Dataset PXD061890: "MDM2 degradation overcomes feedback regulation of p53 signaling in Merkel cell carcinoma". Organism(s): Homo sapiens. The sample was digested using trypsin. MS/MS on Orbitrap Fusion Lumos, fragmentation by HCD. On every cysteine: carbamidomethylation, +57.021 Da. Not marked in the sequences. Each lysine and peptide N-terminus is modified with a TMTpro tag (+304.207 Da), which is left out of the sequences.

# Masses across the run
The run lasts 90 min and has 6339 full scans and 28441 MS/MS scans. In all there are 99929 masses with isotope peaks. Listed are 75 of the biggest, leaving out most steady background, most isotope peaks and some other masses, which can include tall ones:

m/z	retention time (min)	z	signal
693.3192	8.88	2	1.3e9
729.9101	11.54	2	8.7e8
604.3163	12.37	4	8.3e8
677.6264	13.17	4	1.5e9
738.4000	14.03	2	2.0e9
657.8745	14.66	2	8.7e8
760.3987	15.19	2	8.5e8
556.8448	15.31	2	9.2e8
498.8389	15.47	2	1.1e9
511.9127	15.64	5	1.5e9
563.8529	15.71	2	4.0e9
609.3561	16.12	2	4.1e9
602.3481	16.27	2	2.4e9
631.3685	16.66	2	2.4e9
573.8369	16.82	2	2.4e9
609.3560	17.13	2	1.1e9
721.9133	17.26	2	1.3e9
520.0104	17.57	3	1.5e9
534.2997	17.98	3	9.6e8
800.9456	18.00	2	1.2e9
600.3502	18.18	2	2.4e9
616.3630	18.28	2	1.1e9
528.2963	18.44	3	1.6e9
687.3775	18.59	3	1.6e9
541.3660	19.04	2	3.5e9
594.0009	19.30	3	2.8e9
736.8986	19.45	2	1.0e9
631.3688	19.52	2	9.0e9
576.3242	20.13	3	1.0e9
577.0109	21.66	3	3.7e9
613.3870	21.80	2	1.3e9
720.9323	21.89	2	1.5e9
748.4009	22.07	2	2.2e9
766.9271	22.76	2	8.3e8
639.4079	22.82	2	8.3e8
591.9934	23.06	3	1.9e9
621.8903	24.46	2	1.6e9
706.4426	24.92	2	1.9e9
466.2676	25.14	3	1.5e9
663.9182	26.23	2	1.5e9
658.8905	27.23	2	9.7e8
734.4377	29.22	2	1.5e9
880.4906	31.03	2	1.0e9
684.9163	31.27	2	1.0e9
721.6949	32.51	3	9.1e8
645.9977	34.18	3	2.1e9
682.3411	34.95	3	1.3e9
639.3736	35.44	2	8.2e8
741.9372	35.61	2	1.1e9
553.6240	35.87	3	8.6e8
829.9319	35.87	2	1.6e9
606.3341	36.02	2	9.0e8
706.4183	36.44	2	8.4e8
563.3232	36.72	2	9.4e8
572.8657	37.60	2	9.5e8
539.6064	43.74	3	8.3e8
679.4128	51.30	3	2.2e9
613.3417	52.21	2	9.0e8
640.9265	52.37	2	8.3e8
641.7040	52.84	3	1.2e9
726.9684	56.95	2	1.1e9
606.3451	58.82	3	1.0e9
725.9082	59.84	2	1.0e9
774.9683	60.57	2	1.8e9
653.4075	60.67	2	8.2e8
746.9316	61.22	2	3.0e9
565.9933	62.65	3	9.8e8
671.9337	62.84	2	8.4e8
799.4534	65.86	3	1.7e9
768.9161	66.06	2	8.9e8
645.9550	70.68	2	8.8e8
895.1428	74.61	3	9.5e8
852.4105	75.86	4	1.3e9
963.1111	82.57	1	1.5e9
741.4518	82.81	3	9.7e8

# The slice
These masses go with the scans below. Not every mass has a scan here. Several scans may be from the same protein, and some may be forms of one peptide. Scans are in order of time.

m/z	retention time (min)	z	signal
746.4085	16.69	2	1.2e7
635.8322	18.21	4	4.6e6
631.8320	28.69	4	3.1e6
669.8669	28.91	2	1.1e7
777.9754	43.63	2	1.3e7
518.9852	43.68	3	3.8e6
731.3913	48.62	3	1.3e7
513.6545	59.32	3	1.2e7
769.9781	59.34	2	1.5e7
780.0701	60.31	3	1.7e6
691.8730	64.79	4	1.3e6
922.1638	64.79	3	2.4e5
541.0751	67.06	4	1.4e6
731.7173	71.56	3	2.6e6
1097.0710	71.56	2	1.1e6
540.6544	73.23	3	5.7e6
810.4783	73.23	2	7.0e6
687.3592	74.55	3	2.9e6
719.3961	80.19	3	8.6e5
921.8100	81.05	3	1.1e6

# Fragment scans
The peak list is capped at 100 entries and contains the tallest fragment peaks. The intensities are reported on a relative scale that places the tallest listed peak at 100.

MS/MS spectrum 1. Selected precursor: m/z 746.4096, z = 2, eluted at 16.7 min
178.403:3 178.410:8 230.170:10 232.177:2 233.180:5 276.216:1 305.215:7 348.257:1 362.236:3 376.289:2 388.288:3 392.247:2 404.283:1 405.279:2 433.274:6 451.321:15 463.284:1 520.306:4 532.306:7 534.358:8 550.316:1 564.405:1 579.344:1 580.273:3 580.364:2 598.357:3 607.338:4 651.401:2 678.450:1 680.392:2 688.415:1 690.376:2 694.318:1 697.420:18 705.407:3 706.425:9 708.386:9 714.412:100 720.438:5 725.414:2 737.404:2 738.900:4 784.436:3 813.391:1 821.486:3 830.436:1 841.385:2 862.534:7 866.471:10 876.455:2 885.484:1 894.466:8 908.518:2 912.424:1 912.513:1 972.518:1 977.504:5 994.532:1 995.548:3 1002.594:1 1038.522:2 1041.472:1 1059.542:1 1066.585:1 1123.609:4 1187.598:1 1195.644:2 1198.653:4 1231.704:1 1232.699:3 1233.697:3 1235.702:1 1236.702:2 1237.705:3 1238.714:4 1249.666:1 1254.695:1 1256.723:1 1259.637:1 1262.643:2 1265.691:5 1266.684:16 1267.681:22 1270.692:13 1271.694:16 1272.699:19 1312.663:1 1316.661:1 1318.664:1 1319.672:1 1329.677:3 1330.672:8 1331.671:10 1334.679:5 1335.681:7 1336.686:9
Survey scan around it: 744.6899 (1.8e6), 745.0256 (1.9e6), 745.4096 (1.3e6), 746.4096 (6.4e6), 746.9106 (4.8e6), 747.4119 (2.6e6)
What each peak is: 305.215 = tag ion | 362.236 = b1 | 405.279 = a2 | 433.274 = b2 | 451.321 = y1 | 520.306 = b3 | 534.358 = y2-CH4SO | 579.344 = a4 | 598.357 = y2 | 607.338 = b4 | 680.392 = a5 | 690.376 = b5-H2O | 708.386 = b5 | 714.412 = prec-CH4SO²⁺ | 720.438 = y3-CH4SO | 737.404 = prec-H2O²⁺ | 784.436 = y3 | 821.486 = y4-CH4SO | 866.471 = a6 | 876.455 = b6-H2O | 885.484 = y4 | 894.466 = b6 | 908.518 = y5-CH4SO | 972.518 = y5 | 977.504 = b7-CH4SO | 995.548 = y6-CH4SO | 1059.542 = y6 | 1066.585 = y7-CH4SO
Putative peptide: GASSTWM[+15.9949]K [0.90]

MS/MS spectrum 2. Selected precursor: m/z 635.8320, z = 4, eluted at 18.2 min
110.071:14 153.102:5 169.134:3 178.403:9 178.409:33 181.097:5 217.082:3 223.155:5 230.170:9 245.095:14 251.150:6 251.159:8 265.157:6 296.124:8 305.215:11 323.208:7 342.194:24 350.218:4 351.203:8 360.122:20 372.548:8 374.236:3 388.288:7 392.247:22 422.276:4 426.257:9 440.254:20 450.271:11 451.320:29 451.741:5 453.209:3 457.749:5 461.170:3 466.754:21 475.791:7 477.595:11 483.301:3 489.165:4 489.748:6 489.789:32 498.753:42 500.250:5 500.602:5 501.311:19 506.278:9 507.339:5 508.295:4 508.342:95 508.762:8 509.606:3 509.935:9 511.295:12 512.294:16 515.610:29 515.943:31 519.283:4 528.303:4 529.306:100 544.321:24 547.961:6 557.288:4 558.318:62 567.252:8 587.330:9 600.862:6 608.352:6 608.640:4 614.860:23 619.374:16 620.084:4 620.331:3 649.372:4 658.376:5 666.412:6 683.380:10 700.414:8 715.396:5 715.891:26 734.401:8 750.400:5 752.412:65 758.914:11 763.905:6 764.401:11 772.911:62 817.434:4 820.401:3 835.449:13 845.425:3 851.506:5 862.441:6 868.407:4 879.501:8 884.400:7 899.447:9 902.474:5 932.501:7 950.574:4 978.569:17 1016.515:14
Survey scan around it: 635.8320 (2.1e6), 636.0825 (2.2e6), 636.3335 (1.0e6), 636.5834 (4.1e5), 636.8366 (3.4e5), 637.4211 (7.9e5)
What each peak is: 110.071 = imm(H) | 223.155 = int(HI-CO) | 245.095 = int(PM[+15.9949]) | 251.150 = int(HI) | 265.157 = b2²⁺ | 305.215 = tag ion | 342.194 = b4²⁺ | 350.218 = int(VHI) | 351.203 = int(PGPV) | 360.122 = int(PM[+15.9949]D) | 372.548 = b8³⁺ | 392.247 = b1 | 440.254 = b6²⁺ | 450.271 = int(PGPVV) | 451.320 = y1 | 453.209 = int(HISD) | 466.754 = y6-CH4SO²⁺ | 477.595 = b11³⁺ | 489.165 = int(PM[+15.9949]DE) | 489.748 = y6-H2O²⁺ | 489.789 = b7²⁺ | 498.753 = y6²⁺ | 501.311 = a2 | 508.342 = y2 | 511.295 = b2-H2O | 515.610 = b12³⁺ | 515.943 = b12³⁺ iso1 | 529.306 = b2 | 547.961 = b13³⁺ | 558.318 = b8²⁺ | 587.330 = int(PGPVVH) | 608.352 = b3-H2O | 614.860 = b9²⁺ | 619.374 = y3-H2O | 649.372 = b10-H2O²⁺ | 658.376 = b10²⁺ | 683.380 = b4 | 715.891 = b11²⁺ | 734.401 = y4-H2O | 752.412 = y4 | 763.905 = b12-H2O²⁺ | 764.401 = b12-NH3²⁺ | 772.911 = b12²⁺ | 835.449 = y5-CH4SO | 851.506 = a6 | 879.501 = b6 | 899.447 = y5 | 932.501 = y6-CH4SO | 950.574 = a7 | 978.569 = b7
Putative peptide: SHPGPVVHISDNPM[+15.9949]DEGK [0.99]

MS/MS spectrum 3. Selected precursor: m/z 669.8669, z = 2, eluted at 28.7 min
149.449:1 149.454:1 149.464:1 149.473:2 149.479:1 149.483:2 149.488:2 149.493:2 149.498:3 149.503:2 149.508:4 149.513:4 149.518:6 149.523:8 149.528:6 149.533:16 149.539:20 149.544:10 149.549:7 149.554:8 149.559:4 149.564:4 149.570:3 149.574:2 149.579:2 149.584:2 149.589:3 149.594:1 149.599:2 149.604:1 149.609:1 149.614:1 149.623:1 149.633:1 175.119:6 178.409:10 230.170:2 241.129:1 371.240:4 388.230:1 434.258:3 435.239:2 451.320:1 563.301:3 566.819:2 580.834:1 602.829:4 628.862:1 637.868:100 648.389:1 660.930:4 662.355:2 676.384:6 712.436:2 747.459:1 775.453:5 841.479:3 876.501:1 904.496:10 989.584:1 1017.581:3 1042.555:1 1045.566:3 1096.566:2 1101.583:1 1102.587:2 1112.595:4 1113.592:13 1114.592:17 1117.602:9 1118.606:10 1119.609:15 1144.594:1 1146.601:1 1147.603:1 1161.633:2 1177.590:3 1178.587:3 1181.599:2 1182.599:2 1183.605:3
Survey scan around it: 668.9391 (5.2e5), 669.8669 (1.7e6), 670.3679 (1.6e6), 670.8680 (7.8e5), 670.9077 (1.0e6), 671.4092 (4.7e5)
What each peak is: 175.119 = y1 | 371.240 = y3-CH4SO | 434.258 = b1 | 435.239 = y3 | 563.301 = b2 | 637.868 = prec-CH4SO²⁺ | 648.389 = a3 | 676.384 = b3 | 712.436 = y6-CH4SO | 747.459 = a4 | 775.453 = b4 | 841.479 = y7-CH4SO | 876.501 = a5 | 904.496 = b5 | 989.584 = a6 | 1017.581 = b6 | 1146.601 = b7-H2O | 1147.603 = b7-H2O iso1
Putative peptide: EEIVELM[+15.9949]R [0.90]

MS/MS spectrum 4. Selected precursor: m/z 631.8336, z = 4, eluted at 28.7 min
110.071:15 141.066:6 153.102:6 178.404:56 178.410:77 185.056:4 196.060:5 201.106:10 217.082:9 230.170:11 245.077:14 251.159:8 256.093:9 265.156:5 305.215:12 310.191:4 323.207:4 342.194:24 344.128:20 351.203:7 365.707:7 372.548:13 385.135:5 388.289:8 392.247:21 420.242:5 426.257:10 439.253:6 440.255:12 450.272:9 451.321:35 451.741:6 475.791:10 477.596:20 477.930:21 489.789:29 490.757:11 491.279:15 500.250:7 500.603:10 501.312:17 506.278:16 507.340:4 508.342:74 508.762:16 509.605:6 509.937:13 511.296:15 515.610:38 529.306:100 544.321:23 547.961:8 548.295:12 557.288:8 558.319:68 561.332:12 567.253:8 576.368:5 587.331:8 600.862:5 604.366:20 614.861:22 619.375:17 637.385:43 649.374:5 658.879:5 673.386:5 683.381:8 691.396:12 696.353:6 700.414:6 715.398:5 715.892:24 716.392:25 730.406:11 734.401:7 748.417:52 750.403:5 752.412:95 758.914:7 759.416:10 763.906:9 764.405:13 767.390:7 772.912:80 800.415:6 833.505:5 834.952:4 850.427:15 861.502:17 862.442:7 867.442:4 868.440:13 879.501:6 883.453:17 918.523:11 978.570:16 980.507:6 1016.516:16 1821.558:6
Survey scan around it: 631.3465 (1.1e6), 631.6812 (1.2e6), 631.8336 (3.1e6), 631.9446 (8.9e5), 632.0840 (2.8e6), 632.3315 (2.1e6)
Against scan 2, the neutral mass is about 15.99 Da lighter. Shared peaks include that scan's b11²⁺, b11³⁺, b12²⁺, b12³⁺, b13³⁺, y1, y2 and y4. Shifted by that mass, divided by the ion's charge: scan 2's y5 to 883.453, y6²⁺ to 490.757.
What each peak is: 110.071 = imm(H) | 217.082 = int(DE-CO) | 245.077 = int(DE) | 265.156 = b2²⁺ | 305.215 = tag ion | 310.191 = y3-H2O²⁺ | 342.194 = b4²⁺ | 344.128 = int(PMD) | 351.203 = int(PGPV) | 372.548 = b8³⁺ | 392.247 = b1 | 439.253 = b10³⁺ | 440.255 = b6²⁺ | 450.272 = int(PGPVV) | 451.321 = y1 | 477.596 = b11³⁺ | 477.930 = b11³⁺ iso1 | 489.789 = b7²⁺ | 490.757 = y6²⁺ | 501.312 = a2 | 508.342 = y2 | 511.296 = b2-H2O | 515.610 = b12³⁺ | 529.306 = b2 | 547.961 = b13³⁺ | 548.295 = b13³⁺ iso1 | 558.319 = b8²⁺ | 587.331 = int(PGPVVH) | 614.861 = b9²⁺ | 619.375 = y3-H2O | 637.385 = y3 | 649.374 = b10-H2O²⁺ | 683.381 = b4 | 715.892 = b11²⁺ | 716.392 = b11²⁺ iso1 | 734.401 = y4-H2O | 752.412 = y4 | 763.906 = b12-H2O²⁺ | 764.405 = b12-NH3²⁺ | 772.912 = b12²⁺ | 879.501 = b6 | 883.453 = y5 | 978.570 = b7 | 980.507 = y6
Putative peptide: SHPGPVVHISDNPMDEGK [0.99]

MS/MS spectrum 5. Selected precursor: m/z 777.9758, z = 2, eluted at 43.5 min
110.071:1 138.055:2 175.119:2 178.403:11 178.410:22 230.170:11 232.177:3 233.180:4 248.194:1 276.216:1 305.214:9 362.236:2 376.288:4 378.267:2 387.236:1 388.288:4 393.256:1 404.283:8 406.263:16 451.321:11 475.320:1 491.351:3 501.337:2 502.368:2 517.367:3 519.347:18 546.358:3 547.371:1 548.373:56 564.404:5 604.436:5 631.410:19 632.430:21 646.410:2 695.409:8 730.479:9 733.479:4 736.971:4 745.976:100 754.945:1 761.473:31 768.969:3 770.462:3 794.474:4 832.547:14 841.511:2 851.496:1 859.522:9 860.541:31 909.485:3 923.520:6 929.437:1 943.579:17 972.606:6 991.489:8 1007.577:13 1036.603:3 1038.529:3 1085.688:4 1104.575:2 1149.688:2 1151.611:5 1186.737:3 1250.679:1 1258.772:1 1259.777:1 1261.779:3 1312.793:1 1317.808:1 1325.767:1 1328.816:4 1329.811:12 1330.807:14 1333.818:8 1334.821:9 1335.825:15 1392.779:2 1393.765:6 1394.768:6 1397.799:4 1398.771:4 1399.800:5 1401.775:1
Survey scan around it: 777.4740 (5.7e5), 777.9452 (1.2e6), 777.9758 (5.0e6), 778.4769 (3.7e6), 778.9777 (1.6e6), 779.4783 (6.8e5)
What each peak is: 305.214 = tag ion | 378.267 = a1 | 406.263 = b1 | 451.321 = y1 | 491.351 = a2 | 501.337 = b2-H2O | 519.347 = b2 | 548.373 = y2 | 604.436 = a3 | 631.410 = y3-CH4SO | 632.430 = b3 | 695.409 = y3 | 730.479 = y4-CH4SO | 733.479 = a4 | 745.976 = prec-CH4SO²⁺ | 761.473 = b4 | 768.969 = prec-H2O²⁺ | 794.474 = y4 | 832.547 = a5 | 859.522 = y5-CH4SO | 860.541 = b5 | 923.520 = y5 | 943.579 = b6-CH4SO | 972.606 = y6-CH4SO | 1007.577 = b6 | 1036.603 = y6 | 1085.688 = y7-CH4SO | 1149.688 = y7
Putative peptide: TLIEVM[+15.9949]PK [0.99]

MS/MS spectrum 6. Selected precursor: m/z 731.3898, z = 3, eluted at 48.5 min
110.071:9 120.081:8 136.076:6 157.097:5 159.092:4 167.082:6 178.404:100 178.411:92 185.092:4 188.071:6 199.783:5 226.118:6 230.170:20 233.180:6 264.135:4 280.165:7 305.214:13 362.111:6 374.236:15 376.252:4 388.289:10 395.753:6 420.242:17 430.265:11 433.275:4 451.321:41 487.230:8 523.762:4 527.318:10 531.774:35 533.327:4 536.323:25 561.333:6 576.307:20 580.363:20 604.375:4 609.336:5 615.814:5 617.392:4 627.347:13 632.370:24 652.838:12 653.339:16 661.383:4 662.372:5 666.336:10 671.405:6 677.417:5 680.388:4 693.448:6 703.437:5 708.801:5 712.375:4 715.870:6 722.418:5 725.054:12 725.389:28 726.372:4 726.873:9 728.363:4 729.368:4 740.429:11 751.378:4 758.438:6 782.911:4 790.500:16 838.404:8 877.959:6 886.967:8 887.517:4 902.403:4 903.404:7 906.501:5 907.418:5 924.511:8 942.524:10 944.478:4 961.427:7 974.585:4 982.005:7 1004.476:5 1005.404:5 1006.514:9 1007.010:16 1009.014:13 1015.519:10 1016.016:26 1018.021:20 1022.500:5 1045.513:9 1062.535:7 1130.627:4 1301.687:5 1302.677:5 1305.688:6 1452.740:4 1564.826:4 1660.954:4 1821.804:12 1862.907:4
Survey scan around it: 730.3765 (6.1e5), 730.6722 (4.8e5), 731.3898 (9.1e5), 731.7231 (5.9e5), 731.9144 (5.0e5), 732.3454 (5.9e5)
What each peak is: none
Putative peptide: no confident match

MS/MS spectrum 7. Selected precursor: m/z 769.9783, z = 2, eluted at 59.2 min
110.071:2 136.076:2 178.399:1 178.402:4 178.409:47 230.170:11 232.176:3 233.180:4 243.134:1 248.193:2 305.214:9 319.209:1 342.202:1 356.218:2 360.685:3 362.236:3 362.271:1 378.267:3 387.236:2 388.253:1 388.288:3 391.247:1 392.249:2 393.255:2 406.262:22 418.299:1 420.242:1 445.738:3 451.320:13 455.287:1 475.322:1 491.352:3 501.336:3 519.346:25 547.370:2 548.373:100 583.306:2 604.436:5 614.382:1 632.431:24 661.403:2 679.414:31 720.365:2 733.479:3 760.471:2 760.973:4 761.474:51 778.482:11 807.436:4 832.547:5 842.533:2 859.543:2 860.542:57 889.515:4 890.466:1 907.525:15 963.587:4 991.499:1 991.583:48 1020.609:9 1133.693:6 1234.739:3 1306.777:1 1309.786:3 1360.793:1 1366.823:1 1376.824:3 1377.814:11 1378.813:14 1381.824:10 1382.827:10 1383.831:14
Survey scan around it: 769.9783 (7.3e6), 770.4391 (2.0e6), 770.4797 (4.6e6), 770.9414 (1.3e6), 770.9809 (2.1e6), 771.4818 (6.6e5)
Against scan 5, the neutral mass is about 16.00 Da lighter. Recurring here: scan 5's b1, b2, b3, b4, b5, y1 and y2. Moved by the same mass: scan 5's b6 to 991.583, y3 to 679.414, y4 to 778.482, y5 to 907.525, y6 to 1020.609.
What each peak is: 243.134 = int(IE) | 305.214 = tag ion | 342.202 = int(IEV) | 356.218 = int(LIE) | 378.267 = a1 | 406.262 = b1 | 451.320 = y1 | 455.287 = int(LIEV) | 491.352 = a2 | 501.336 = b2-H2O | 519.346 = b2 | 548.373 = y2 | 604.436 = a3 | 632.431 = b3 | 661.403 = y3-H2O | 679.414 = y3 | 733.479 = a4 | 760.471 = y4-H2O | 760.973 = prec-H2O²⁺ | 761.474 = b4 | 778.482 = y4 | 832.547 = a5 | 842.533 = b5-H2O | 860.542 = b5 | 889.515 = y5-H2O | 907.525 = y5 | 963.587 = a6 | 991.583 = b6 | 1020.609 = y6 | 1133.693 = y7
Putative peptide: TLIEVMPK [0.99]

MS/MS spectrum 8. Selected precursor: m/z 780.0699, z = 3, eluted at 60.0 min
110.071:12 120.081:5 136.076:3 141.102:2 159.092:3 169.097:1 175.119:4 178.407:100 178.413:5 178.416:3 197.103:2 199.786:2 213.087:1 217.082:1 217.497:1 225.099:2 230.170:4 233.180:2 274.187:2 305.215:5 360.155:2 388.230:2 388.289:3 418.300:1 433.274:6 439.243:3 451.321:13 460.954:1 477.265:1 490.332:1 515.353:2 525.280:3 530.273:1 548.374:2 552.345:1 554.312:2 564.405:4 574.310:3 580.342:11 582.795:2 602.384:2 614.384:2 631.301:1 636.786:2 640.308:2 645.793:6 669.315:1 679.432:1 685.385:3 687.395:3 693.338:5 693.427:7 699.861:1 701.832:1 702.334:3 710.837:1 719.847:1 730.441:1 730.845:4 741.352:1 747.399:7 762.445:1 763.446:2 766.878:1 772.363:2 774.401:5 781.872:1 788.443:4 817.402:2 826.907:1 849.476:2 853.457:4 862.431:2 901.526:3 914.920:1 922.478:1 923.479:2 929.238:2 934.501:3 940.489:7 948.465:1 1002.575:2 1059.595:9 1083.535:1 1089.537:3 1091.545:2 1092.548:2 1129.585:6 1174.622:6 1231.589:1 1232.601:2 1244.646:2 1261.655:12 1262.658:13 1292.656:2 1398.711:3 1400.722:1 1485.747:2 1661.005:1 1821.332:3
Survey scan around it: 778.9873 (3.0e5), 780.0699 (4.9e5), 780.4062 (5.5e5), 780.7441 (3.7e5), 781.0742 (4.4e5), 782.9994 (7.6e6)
What each peak is: 110.071 = imm(H) | 120.081 = imm(F) | 159.092 = imm(W) | 175.119 = y1 | 274.187 = y2 | 305.215 = tag ion | 388.230 = y3 | 433.274 = b1 | 530.273 = b6-H2O²⁺ | 552.345 = a2 | 574.310 = y4 | 580.342 = b2 | 582.795 = b7²⁺ | 631.301 = b8-H2O²⁺ | 640.308 = b8²⁺ | 687.395 = y5 | 693.427 = b3 | 699.861 = y12²⁺ | 766.878 = b11-H2O²⁺ | 774.401 = prec-NH3³⁺ | 788.443 = y6 | 817.402 = b12-H2O²⁺ | 853.457 = b4 | 901.526 = y7 | 922.478 = b5-H2O | 940.489 = b5 | 1002.575 = y8 | 1059.595 = y9 | 1174.622 = y10 | 1261.655 = y11 | 1262.658 = y11 iso1 | 1398.711 = y12 | 1485.747 = y13
Putative peptide: QFICSHSDGTLTIWNVR [0.99]

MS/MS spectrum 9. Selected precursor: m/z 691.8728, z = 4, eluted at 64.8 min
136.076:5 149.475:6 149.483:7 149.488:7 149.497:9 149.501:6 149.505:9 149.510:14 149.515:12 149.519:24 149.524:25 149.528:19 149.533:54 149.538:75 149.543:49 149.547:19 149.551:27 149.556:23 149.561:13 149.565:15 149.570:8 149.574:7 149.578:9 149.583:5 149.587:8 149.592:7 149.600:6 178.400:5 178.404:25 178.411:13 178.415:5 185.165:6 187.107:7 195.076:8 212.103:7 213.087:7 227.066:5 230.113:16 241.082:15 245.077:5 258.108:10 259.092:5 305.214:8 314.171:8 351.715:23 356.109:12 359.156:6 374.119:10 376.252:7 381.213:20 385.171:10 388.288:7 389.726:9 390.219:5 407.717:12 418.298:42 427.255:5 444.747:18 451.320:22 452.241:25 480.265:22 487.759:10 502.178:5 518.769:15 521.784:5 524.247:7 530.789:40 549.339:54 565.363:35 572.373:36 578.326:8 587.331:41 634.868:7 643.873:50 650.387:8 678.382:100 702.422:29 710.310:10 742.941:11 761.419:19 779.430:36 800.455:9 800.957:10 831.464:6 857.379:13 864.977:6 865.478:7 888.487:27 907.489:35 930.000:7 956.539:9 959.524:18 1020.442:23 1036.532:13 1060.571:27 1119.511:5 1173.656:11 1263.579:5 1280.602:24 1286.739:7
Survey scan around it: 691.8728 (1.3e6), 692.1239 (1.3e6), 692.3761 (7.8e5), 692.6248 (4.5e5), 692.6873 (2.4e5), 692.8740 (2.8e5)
What each peak is: 212.103 = int(TQ-H2O) | 227.066 = int(ED-H2O) | 230.113 = int(TQ) | 241.082 = int(EE-H2O) | 245.077 = int(ED) | 258.108 = int(QE) | 259.092 = int(EE) | 305.214 = tag ion | 314.171 = int(DVV) | 351.715 = y3²⁺ | 356.109 = int(EED-H2O) | 359.156 = int(ETQ) | 374.119 = int(EED) | 418.298 = b1 | 427.255 = int(DVVL) | 444.747 = y5²⁺ | 451.320 = y1 | 480.265 = y6²⁺ | 502.178 = int(QEED) | 521.784 = y7-H2O²⁺ | 530.789 = y7²⁺ | 549.339 = b2 | 565.363 = y2 | 578.326 = y8-H2O²⁺ | 587.331 = y8²⁺ | 634.868 = y9-H2O²⁺ | 643.873 = y9²⁺ | 650.387 = a3 | 678.382 = b3 | 702.422 = y3 | 742.941 = y11²⁺ | 761.419 = b4-H2O | 779.430 = b4 | 800.455 = y12²⁺ | 800.957 = y12²⁺ iso1 | 831.464 = y4 | 864.977 = y13²⁺ | 865.478 = y13²⁺ iso1 | 888.487 = y5 | 907.489 = b5 | 959.524 = y6 | 1036.532 = b6 | 1060.571 = y7 | 1173.656 = y8 | 1263.579 = b8-NH3 | 1280.602 = b8 | 1286.739 = y9
Putative peptide: LMETQEEDVVLLTAGEHNK [0.99]

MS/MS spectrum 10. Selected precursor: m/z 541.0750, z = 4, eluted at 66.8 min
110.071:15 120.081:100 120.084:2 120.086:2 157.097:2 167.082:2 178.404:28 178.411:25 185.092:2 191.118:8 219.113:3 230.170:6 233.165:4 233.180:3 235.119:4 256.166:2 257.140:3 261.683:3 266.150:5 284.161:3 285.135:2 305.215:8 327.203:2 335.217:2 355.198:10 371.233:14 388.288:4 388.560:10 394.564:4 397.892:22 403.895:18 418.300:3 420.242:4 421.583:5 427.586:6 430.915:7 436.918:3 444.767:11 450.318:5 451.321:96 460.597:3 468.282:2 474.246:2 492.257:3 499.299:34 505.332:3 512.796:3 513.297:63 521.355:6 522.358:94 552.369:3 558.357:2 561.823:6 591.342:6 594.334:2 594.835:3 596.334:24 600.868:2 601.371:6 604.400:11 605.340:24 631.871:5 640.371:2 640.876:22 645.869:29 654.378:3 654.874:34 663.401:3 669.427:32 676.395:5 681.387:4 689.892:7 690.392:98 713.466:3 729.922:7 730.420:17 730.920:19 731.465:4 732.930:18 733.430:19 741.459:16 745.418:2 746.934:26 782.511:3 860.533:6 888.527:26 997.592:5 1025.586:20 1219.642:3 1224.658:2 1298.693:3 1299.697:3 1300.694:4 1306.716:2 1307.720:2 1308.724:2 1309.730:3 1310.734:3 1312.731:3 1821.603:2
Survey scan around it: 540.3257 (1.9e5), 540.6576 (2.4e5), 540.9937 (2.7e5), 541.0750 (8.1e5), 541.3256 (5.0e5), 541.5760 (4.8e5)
What each peak is: 110.071 = imm(H) | 120.081 = imm(F) | 157.097 = int(PS-CO) | 167.082 = int(PS-H2O) | 185.092 = int(PS) | 191.118 = int(FA-CO) | 219.113 = int(FA) | 235.119 = int(HP) | 257.140 = int(HF-CO) | 261.683 = y2²⁺ | 266.150 = int(PSV-H2O) | 284.161 = int(PSV) | 285.135 = int(HF) | 305.215 = tag ion | 335.217 = y3²⁺ | 355.198 = int(PSVA) | 371.233 = b4²⁺ | 403.895 = b8³⁺ | 418.300 = b1 | 436.918 = b9³⁺ | 444.767 = b5²⁺ | 451.321 = y1 | 460.597 = b10³⁺ | 468.282 = int(PSVAL) | 505.332 = b2 | 513.297 = b6²⁺ | 522.358 = y2 | 561.823 = b7²⁺ | 596.334 = b8-H2O²⁺ | 604.400 = b3 | 605.340 = b8²⁺ | 645.869 = b9-H2O²⁺ | 654.874 = b9²⁺ | 669.427 = y3 | 681.387 = b10-H2O²⁺ | 690.392 = b10²⁺ | 713.466 = a4 | 741.459 = b4 | 746.934 = b11²⁺ | 782.511 = y4 | 860.533 = a5 | 888.527 = b5 | 997.592 = a6 | 1025.586 = b6
Putative peptide: LSVHFHPSVALFAK [0.99]

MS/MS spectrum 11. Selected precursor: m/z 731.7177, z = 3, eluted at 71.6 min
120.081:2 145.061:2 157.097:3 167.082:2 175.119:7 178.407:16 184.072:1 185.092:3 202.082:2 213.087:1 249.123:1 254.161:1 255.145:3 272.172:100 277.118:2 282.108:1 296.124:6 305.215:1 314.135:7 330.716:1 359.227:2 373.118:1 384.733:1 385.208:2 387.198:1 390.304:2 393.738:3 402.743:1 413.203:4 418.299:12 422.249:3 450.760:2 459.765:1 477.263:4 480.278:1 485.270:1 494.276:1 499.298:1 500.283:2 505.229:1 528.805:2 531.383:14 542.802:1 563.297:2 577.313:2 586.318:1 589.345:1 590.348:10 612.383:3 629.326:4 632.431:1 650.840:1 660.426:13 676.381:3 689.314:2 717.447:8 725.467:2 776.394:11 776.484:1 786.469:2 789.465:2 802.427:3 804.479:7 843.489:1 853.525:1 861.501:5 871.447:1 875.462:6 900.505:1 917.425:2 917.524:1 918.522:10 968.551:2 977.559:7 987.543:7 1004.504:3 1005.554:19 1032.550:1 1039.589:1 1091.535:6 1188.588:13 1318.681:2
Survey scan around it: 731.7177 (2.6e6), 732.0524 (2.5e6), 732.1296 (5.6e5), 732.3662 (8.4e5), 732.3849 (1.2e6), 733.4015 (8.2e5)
What each peak is: 120.081 = imm(F) | 145.061 = int(GS) | 157.097 = int(SP-CO) | 167.082 = int(SP-H2O) | 175.119 = y1 | 184.072 = int(GSG-H2O) | 185.092 = int(SP) | 202.082 = int(GSG) | 213.087 = int(DP) | 249.123 = int(FE-CO) | 254.161 = y2-H2O | 255.145 = y2-NH3 | 272.172 = y2 | 277.118 = int(FE) | 296.124 = int(PSE-H2O) | 305.215 = tag ion | 314.135 = int(PSE) | 387.198 = y3 | 390.304 = a1 | 413.203 = int(PSEV) | 418.299 = b1 | 500.283 = y4 | 505.229 = int(EVFE) | 531.383 = b2 | 629.326 = y5 | 632.431 = a3 | 660.426 = b3 | 689.314 = int(PSEVFE) | 717.447 = b4 | 776.394 = y6 | 776.484 = a5 | 786.469 = b5-H2O | 804.479 = b5 | 843.489 = b6-H2O | 861.501 = b6 | 875.462 = y7 | 900.505 = b7-H2O | 918.522 = b7 | 977.559 = a8 | 987.543 = b8-H2O | 1004.504 = y8 | 1005.554 = b8 | 1091.535 = y9 | 1188.588 = y10 | 1318.681 = b11
Putative peptide: LLEGSGGSPSEVFEIDPR [0.99]

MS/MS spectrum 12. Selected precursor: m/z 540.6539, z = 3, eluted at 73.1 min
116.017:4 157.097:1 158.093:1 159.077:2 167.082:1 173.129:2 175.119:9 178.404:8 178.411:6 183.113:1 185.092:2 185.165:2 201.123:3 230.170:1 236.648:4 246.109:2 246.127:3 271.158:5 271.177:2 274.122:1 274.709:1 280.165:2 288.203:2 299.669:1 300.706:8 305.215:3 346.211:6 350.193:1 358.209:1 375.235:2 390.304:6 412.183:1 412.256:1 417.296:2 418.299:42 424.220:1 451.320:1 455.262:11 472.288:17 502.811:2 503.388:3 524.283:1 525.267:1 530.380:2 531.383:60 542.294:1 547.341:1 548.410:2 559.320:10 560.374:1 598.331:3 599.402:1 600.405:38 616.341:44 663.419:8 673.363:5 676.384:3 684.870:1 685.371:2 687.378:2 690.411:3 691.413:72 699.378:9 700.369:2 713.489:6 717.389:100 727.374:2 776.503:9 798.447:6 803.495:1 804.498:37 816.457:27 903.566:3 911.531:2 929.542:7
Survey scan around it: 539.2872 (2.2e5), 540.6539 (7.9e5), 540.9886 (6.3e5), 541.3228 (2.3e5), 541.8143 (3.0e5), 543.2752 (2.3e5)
What each peak is: 157.097 = int(SP-CO) | 158.093 = y1-NH3 | 159.077 = int(TG) | 167.082 = int(SP-H2O) | 173.129 = int(VT-CO) | 175.119 = y1 | 183.113 = int(VT-H2O) | 185.092 = int(SP) | 201.123 = int(VT) | 236.648 = y4²⁺ | 246.109 = int(TGS) | 246.127 = int(IC-CO) | 271.158 = y5-H2O²⁺ | 271.177 = y2-NH3 | 274.122 = int(IC) | 280.165 = y5²⁺ | 288.203 = y2 | 299.669 = y6-H2O²⁺ | 305.215 = tag ion | 350.193 = y7-H2O²⁺ | 358.209 = y3-NH3 | 375.235 = y3 | 390.304 = a1 | 418.299 = b1 | 455.262 = y4-NH3 | 472.288 = y4 | 503.388 = a2 | 531.383 = b2 | 542.294 = y5-NH3 | 559.320 = y5 | 598.331 = y6-H2O | 616.341 = y6 | 663.419 = a3 | 691.413 = b3 | 699.378 = y7-H2O | 700.369 = y7-NH3 | 717.389 = y7 | 776.503 = a4 | 798.447 = y8-H2O | 804.498 = b4 | 816.457 = y8 | 903.566 = b5 | 911.531 = y9-H2O | 929.542 = y9
Putative peptide: LICLVTGSPSIR [0.99]

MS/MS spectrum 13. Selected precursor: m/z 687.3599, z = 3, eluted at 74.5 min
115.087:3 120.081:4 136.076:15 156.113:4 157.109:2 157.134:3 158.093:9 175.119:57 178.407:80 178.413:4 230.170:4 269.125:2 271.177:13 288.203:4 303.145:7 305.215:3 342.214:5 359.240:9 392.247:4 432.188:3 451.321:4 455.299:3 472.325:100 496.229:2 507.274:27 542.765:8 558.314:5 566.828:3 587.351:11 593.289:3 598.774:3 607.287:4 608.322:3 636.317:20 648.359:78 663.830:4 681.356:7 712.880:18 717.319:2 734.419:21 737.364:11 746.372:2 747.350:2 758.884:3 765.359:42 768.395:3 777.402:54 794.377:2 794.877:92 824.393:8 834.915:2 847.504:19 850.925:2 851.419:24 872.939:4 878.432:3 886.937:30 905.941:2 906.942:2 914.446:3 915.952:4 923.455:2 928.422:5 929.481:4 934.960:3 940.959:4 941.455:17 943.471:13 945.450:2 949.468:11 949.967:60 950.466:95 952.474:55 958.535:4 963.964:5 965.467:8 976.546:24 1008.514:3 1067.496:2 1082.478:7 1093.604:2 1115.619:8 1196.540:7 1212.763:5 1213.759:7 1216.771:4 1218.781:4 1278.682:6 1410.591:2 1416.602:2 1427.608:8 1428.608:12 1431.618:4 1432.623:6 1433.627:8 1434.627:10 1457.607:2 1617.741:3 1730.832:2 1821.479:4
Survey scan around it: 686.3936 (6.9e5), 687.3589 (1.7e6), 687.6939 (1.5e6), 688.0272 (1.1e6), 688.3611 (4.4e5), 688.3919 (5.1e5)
What each peak is: 120.081 = imm(F) | 136.076 = imm(Y) | 157.109 = y1-H2O | 158.093 = y1-NH3 | 175.119 = y1 | 271.177 = y2-NH3 | 288.203 = y2 | 305.215 = tag ion | 342.214 = y3-NH3 | 359.240 = y3 | 392.247 = b1 | 455.299 = y4-NH3 | 472.325 = y4 | 507.274 = b2 | 542.765 = b6²⁺ | 558.314 = y9-NH3²⁺ | 566.828 = y9²⁺ | 587.351 = y5 | 598.774 = b7-NH3²⁺ | 607.287 = b7²⁺ | 608.322 = a3 | 636.317 = b3 | 648.359 = y10²⁺ | 663.830 = b8²⁺ | 681.356 = prec-H2O³⁺ | 712.880 = y11²⁺ | 734.419 = y6 | 737.364 = b9²⁺ | 747.350 = b4-H2O | 765.359 = b4 | 768.395 = y12-H2O²⁺ | 777.402 = y12²⁺ | 794.877 = b10²⁺ | 834.915 = y13²⁺ | 847.504 = y7 | 851.419 = b11²⁺ | 878.432 = b12-NH3²⁺ | 886.937 = b12²⁺ | 928.422 = b5 | 934.960 = b13-NH3²⁺ | 943.471 = b13²⁺ | 958.535 = y8-H2O | 976.546 = y8 | 1067.496 = b6-NH3 | 1115.619 = y9-NH3 | 1196.540 = b7-NH3 | 1278.682 = y10-NH3
Putative peptide: SDEEYRELFDLALR [0.99]

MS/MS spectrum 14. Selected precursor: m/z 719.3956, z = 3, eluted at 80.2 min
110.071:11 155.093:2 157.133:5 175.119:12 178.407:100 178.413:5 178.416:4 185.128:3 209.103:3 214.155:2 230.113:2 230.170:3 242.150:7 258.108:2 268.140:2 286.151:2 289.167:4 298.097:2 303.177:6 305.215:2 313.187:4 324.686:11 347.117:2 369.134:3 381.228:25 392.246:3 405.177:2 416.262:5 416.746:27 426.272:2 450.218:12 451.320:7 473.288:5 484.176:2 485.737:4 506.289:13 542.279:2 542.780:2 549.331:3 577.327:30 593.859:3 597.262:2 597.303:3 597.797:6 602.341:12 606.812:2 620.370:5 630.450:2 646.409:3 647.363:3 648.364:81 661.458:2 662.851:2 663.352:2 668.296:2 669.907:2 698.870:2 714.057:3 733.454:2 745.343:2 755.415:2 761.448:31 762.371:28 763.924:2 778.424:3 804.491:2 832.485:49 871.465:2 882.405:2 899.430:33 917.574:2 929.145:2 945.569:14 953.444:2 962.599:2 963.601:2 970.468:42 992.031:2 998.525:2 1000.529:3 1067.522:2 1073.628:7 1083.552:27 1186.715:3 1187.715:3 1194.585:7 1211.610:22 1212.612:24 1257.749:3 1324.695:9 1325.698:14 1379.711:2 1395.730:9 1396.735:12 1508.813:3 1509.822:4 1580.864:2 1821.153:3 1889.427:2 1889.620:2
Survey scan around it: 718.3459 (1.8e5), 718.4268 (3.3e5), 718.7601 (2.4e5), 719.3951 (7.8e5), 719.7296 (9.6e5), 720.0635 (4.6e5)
What each peak is: 110.071 = imm(H) | 157.133 = int(AL-CO) | 175.119 = y1 | 185.128 = int(AL) | 209.103 = int(AH) | 214.155 = int(LQ-CO) | 242.150 = int(LQ) | 286.151 = y2-NH3 | 298.097 = int(HC) | 303.177 = y2 | 305.215 = tag ion | 313.187 = int(ALQ) | 347.117 = int(CW) | 369.134 = int(AHC) | 392.246 = b1 | 416.262 = y3 | 426.272 = int(LALQ) | 450.218 = y6²⁺ | 484.176 = int(HCW) | 485.737 = y7²⁺ | 506.289 = b2 | 542.279 = y8²⁺ | 542.780 = y8²⁺ iso1 | 549.331 = a3 | 577.327 = b3 | 597.262 = int(HCWL) | 597.797 = y9-NH3²⁺ | 602.341 = y4 | 620.370 = a4 | 648.364 = b4 | 662.851 = y10²⁺ | 663.352 = y10²⁺ iso1 | 733.454 = a5 | 745.343 = y5-NH3 | 761.448 = b5 | 762.371 = y5 | 804.491 = a6 | 832.485 = b6 | 882.405 = y6-NH3 | 899.430 = y6 | 917.574 = a7 | 945.569 = b7 | 953.444 = y7-NH3 | 970.468 = y7 | 1073.628 = b8 | 1083.552 = y8 | 1186.715 = b9 | 1187.715 = b9 iso1 | 1194.585 = y9-NH3 | 1211.610 = y9 | 1212.612 = y9 iso1 | 1257.749 = b10 | 1324.695 = y10 | 1325.698 = y10 iso1 | 1395.730 = y11 | 1396.735 = y11 iso1 | 1508.813 = y12 | 1509.822 = y12 iso1
Putative peptide: SNAALALQLAHCWLQR [0.99]

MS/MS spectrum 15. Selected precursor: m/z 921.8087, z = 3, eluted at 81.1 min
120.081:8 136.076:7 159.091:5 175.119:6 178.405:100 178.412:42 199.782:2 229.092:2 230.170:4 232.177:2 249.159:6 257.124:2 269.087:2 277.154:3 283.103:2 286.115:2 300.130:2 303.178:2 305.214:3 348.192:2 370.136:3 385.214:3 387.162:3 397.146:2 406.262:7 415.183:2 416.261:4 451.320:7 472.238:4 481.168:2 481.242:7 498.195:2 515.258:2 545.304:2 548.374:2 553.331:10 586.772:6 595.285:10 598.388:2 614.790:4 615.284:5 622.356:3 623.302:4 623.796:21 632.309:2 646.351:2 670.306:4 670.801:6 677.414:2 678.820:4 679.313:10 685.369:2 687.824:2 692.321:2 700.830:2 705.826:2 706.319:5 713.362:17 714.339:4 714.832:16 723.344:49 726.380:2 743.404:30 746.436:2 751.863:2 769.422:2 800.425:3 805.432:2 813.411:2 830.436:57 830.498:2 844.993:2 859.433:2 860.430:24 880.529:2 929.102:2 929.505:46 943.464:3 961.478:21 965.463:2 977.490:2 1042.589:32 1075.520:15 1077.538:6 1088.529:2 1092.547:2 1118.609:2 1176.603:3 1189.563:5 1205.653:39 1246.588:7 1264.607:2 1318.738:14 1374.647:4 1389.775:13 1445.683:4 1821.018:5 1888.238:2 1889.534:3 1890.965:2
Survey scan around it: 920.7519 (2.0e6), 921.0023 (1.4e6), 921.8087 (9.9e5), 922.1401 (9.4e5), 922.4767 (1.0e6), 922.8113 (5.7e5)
What each peak is: 120.081 = imm(F) | 136.076 = imm(Y) | 175.119 = y1 | 229.092 = int(NN) | 249.159 = int(LY-CO) | 257.124 = int(GQA) | 277.154 = int(LY) | 286.115 = int(NNG) | 300.130 = int(NGQ) | 303.178 = y2 | 305.214 = tag ion | 348.192 = int(ALY) | 387.162 = int(TNNG) | 406.262 = b1 | 415.183 = int(SPTE) | 416.261 = y3 | 472.238 = int(TEIQ) | 545.304 = y4 | 553.331 = b2 | 646.351 = y5 | 685.369 = a3 | 713.362 = b3 | 726.380 = y6-NH3 | 743.404 = y6 | 813.411 = y7-NH3 | 830.436 = y7 | 860.430 = b4 | 929.505 = y8 | 943.464 = b5-H2O | 961.478 = b5 | 1042.589 = y9 | 1075.520 = b6 | 1189.563 = b7 | 1205.653 = y10 | 1246.588 = b8 | 1318.738 = y11 | 1374.647 = b9 | 1389.775 = y12 | 1445.683 = b10
Putative peptide: TFCFTNNGQALYLVSPTEIQR [0.99]

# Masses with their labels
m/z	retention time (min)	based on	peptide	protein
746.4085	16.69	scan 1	GASSTWM[+15.9949]K	CEBPZ
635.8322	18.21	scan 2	SHPGPVVHISDNPM[+15.9949]DEGK	STXBP5
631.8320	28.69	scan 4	SHPGPVVHISDNPMDEGK	STXBP5
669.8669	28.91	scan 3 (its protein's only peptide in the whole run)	EEIVELM[+15.9949]R	CASP3 (rests on one peptide)
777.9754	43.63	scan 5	TLIEVM[+15.9949]PK	CYFIP2
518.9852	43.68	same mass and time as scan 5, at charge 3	TLIEVM[+15.9949]PK	CYFIP2
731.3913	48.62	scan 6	unlabelled	-
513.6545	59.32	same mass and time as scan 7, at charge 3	TLIEVMPK	CYFIP2
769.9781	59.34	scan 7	TLIEVMPK	CYFIP2
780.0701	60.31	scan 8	QFICSHSDGTLTIWNVR	STXBP5
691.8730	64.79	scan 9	LMETQEEDVVLLTAGEHNK	DARS2
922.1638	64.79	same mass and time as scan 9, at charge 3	LMETQEEDVVLLTAGEHNK	DARS2
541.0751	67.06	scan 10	LSVHFHPSVALFAK	CEBPZ
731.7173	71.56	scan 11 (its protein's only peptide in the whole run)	LLEGSGGSPSEVFEIDPR	CELSR2 (rests on one peptide)
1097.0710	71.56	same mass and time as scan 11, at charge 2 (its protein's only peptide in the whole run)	LLEGSGGSPSEVFEIDPR	CELSR2 (rests on one peptide)
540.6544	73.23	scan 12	LICLVTGSPSIR	DARS2
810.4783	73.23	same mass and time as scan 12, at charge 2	LICLVTGSPSIR	DARS2
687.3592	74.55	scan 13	SDEEYRELFDLALR	CYFIP2
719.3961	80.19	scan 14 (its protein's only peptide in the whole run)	SNAALALQLAHCWLQR	FPGS (rests on one peptide)
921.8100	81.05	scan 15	TFCFTNNGQALYLVSPTEIQR	STXBP5

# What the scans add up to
- Scans 1 and 10: 2 peptides of CCAAT/enhancer-binding protein zeta (CEBPZ, Q03701). These scans cover residues 229-236 and 719-732 of its 1054 residues.
- Scans 2, 4, 8 and 15: 3 peptides of Syntaxin-binding protein 5 (STXBP5, Q5T5C0). These scans cover residues 193-210, 251-267 and 995-1015 of its 1151 residues.
- Scans 5, 7 and 13: 2 peptides of Cytoplasmic FMR1-interacting protein 2 (CYFIP2, Q96F07). These scans cover residues 382-395 and 975-982 of its 1278 residues.
- Scans 9 and 12: 2 peptides of Aspartate--tRNA ligase, mitochondrial (DARS2, Q6PI48). These scans cover residues 429-447 and 588-599 of its 645 residues.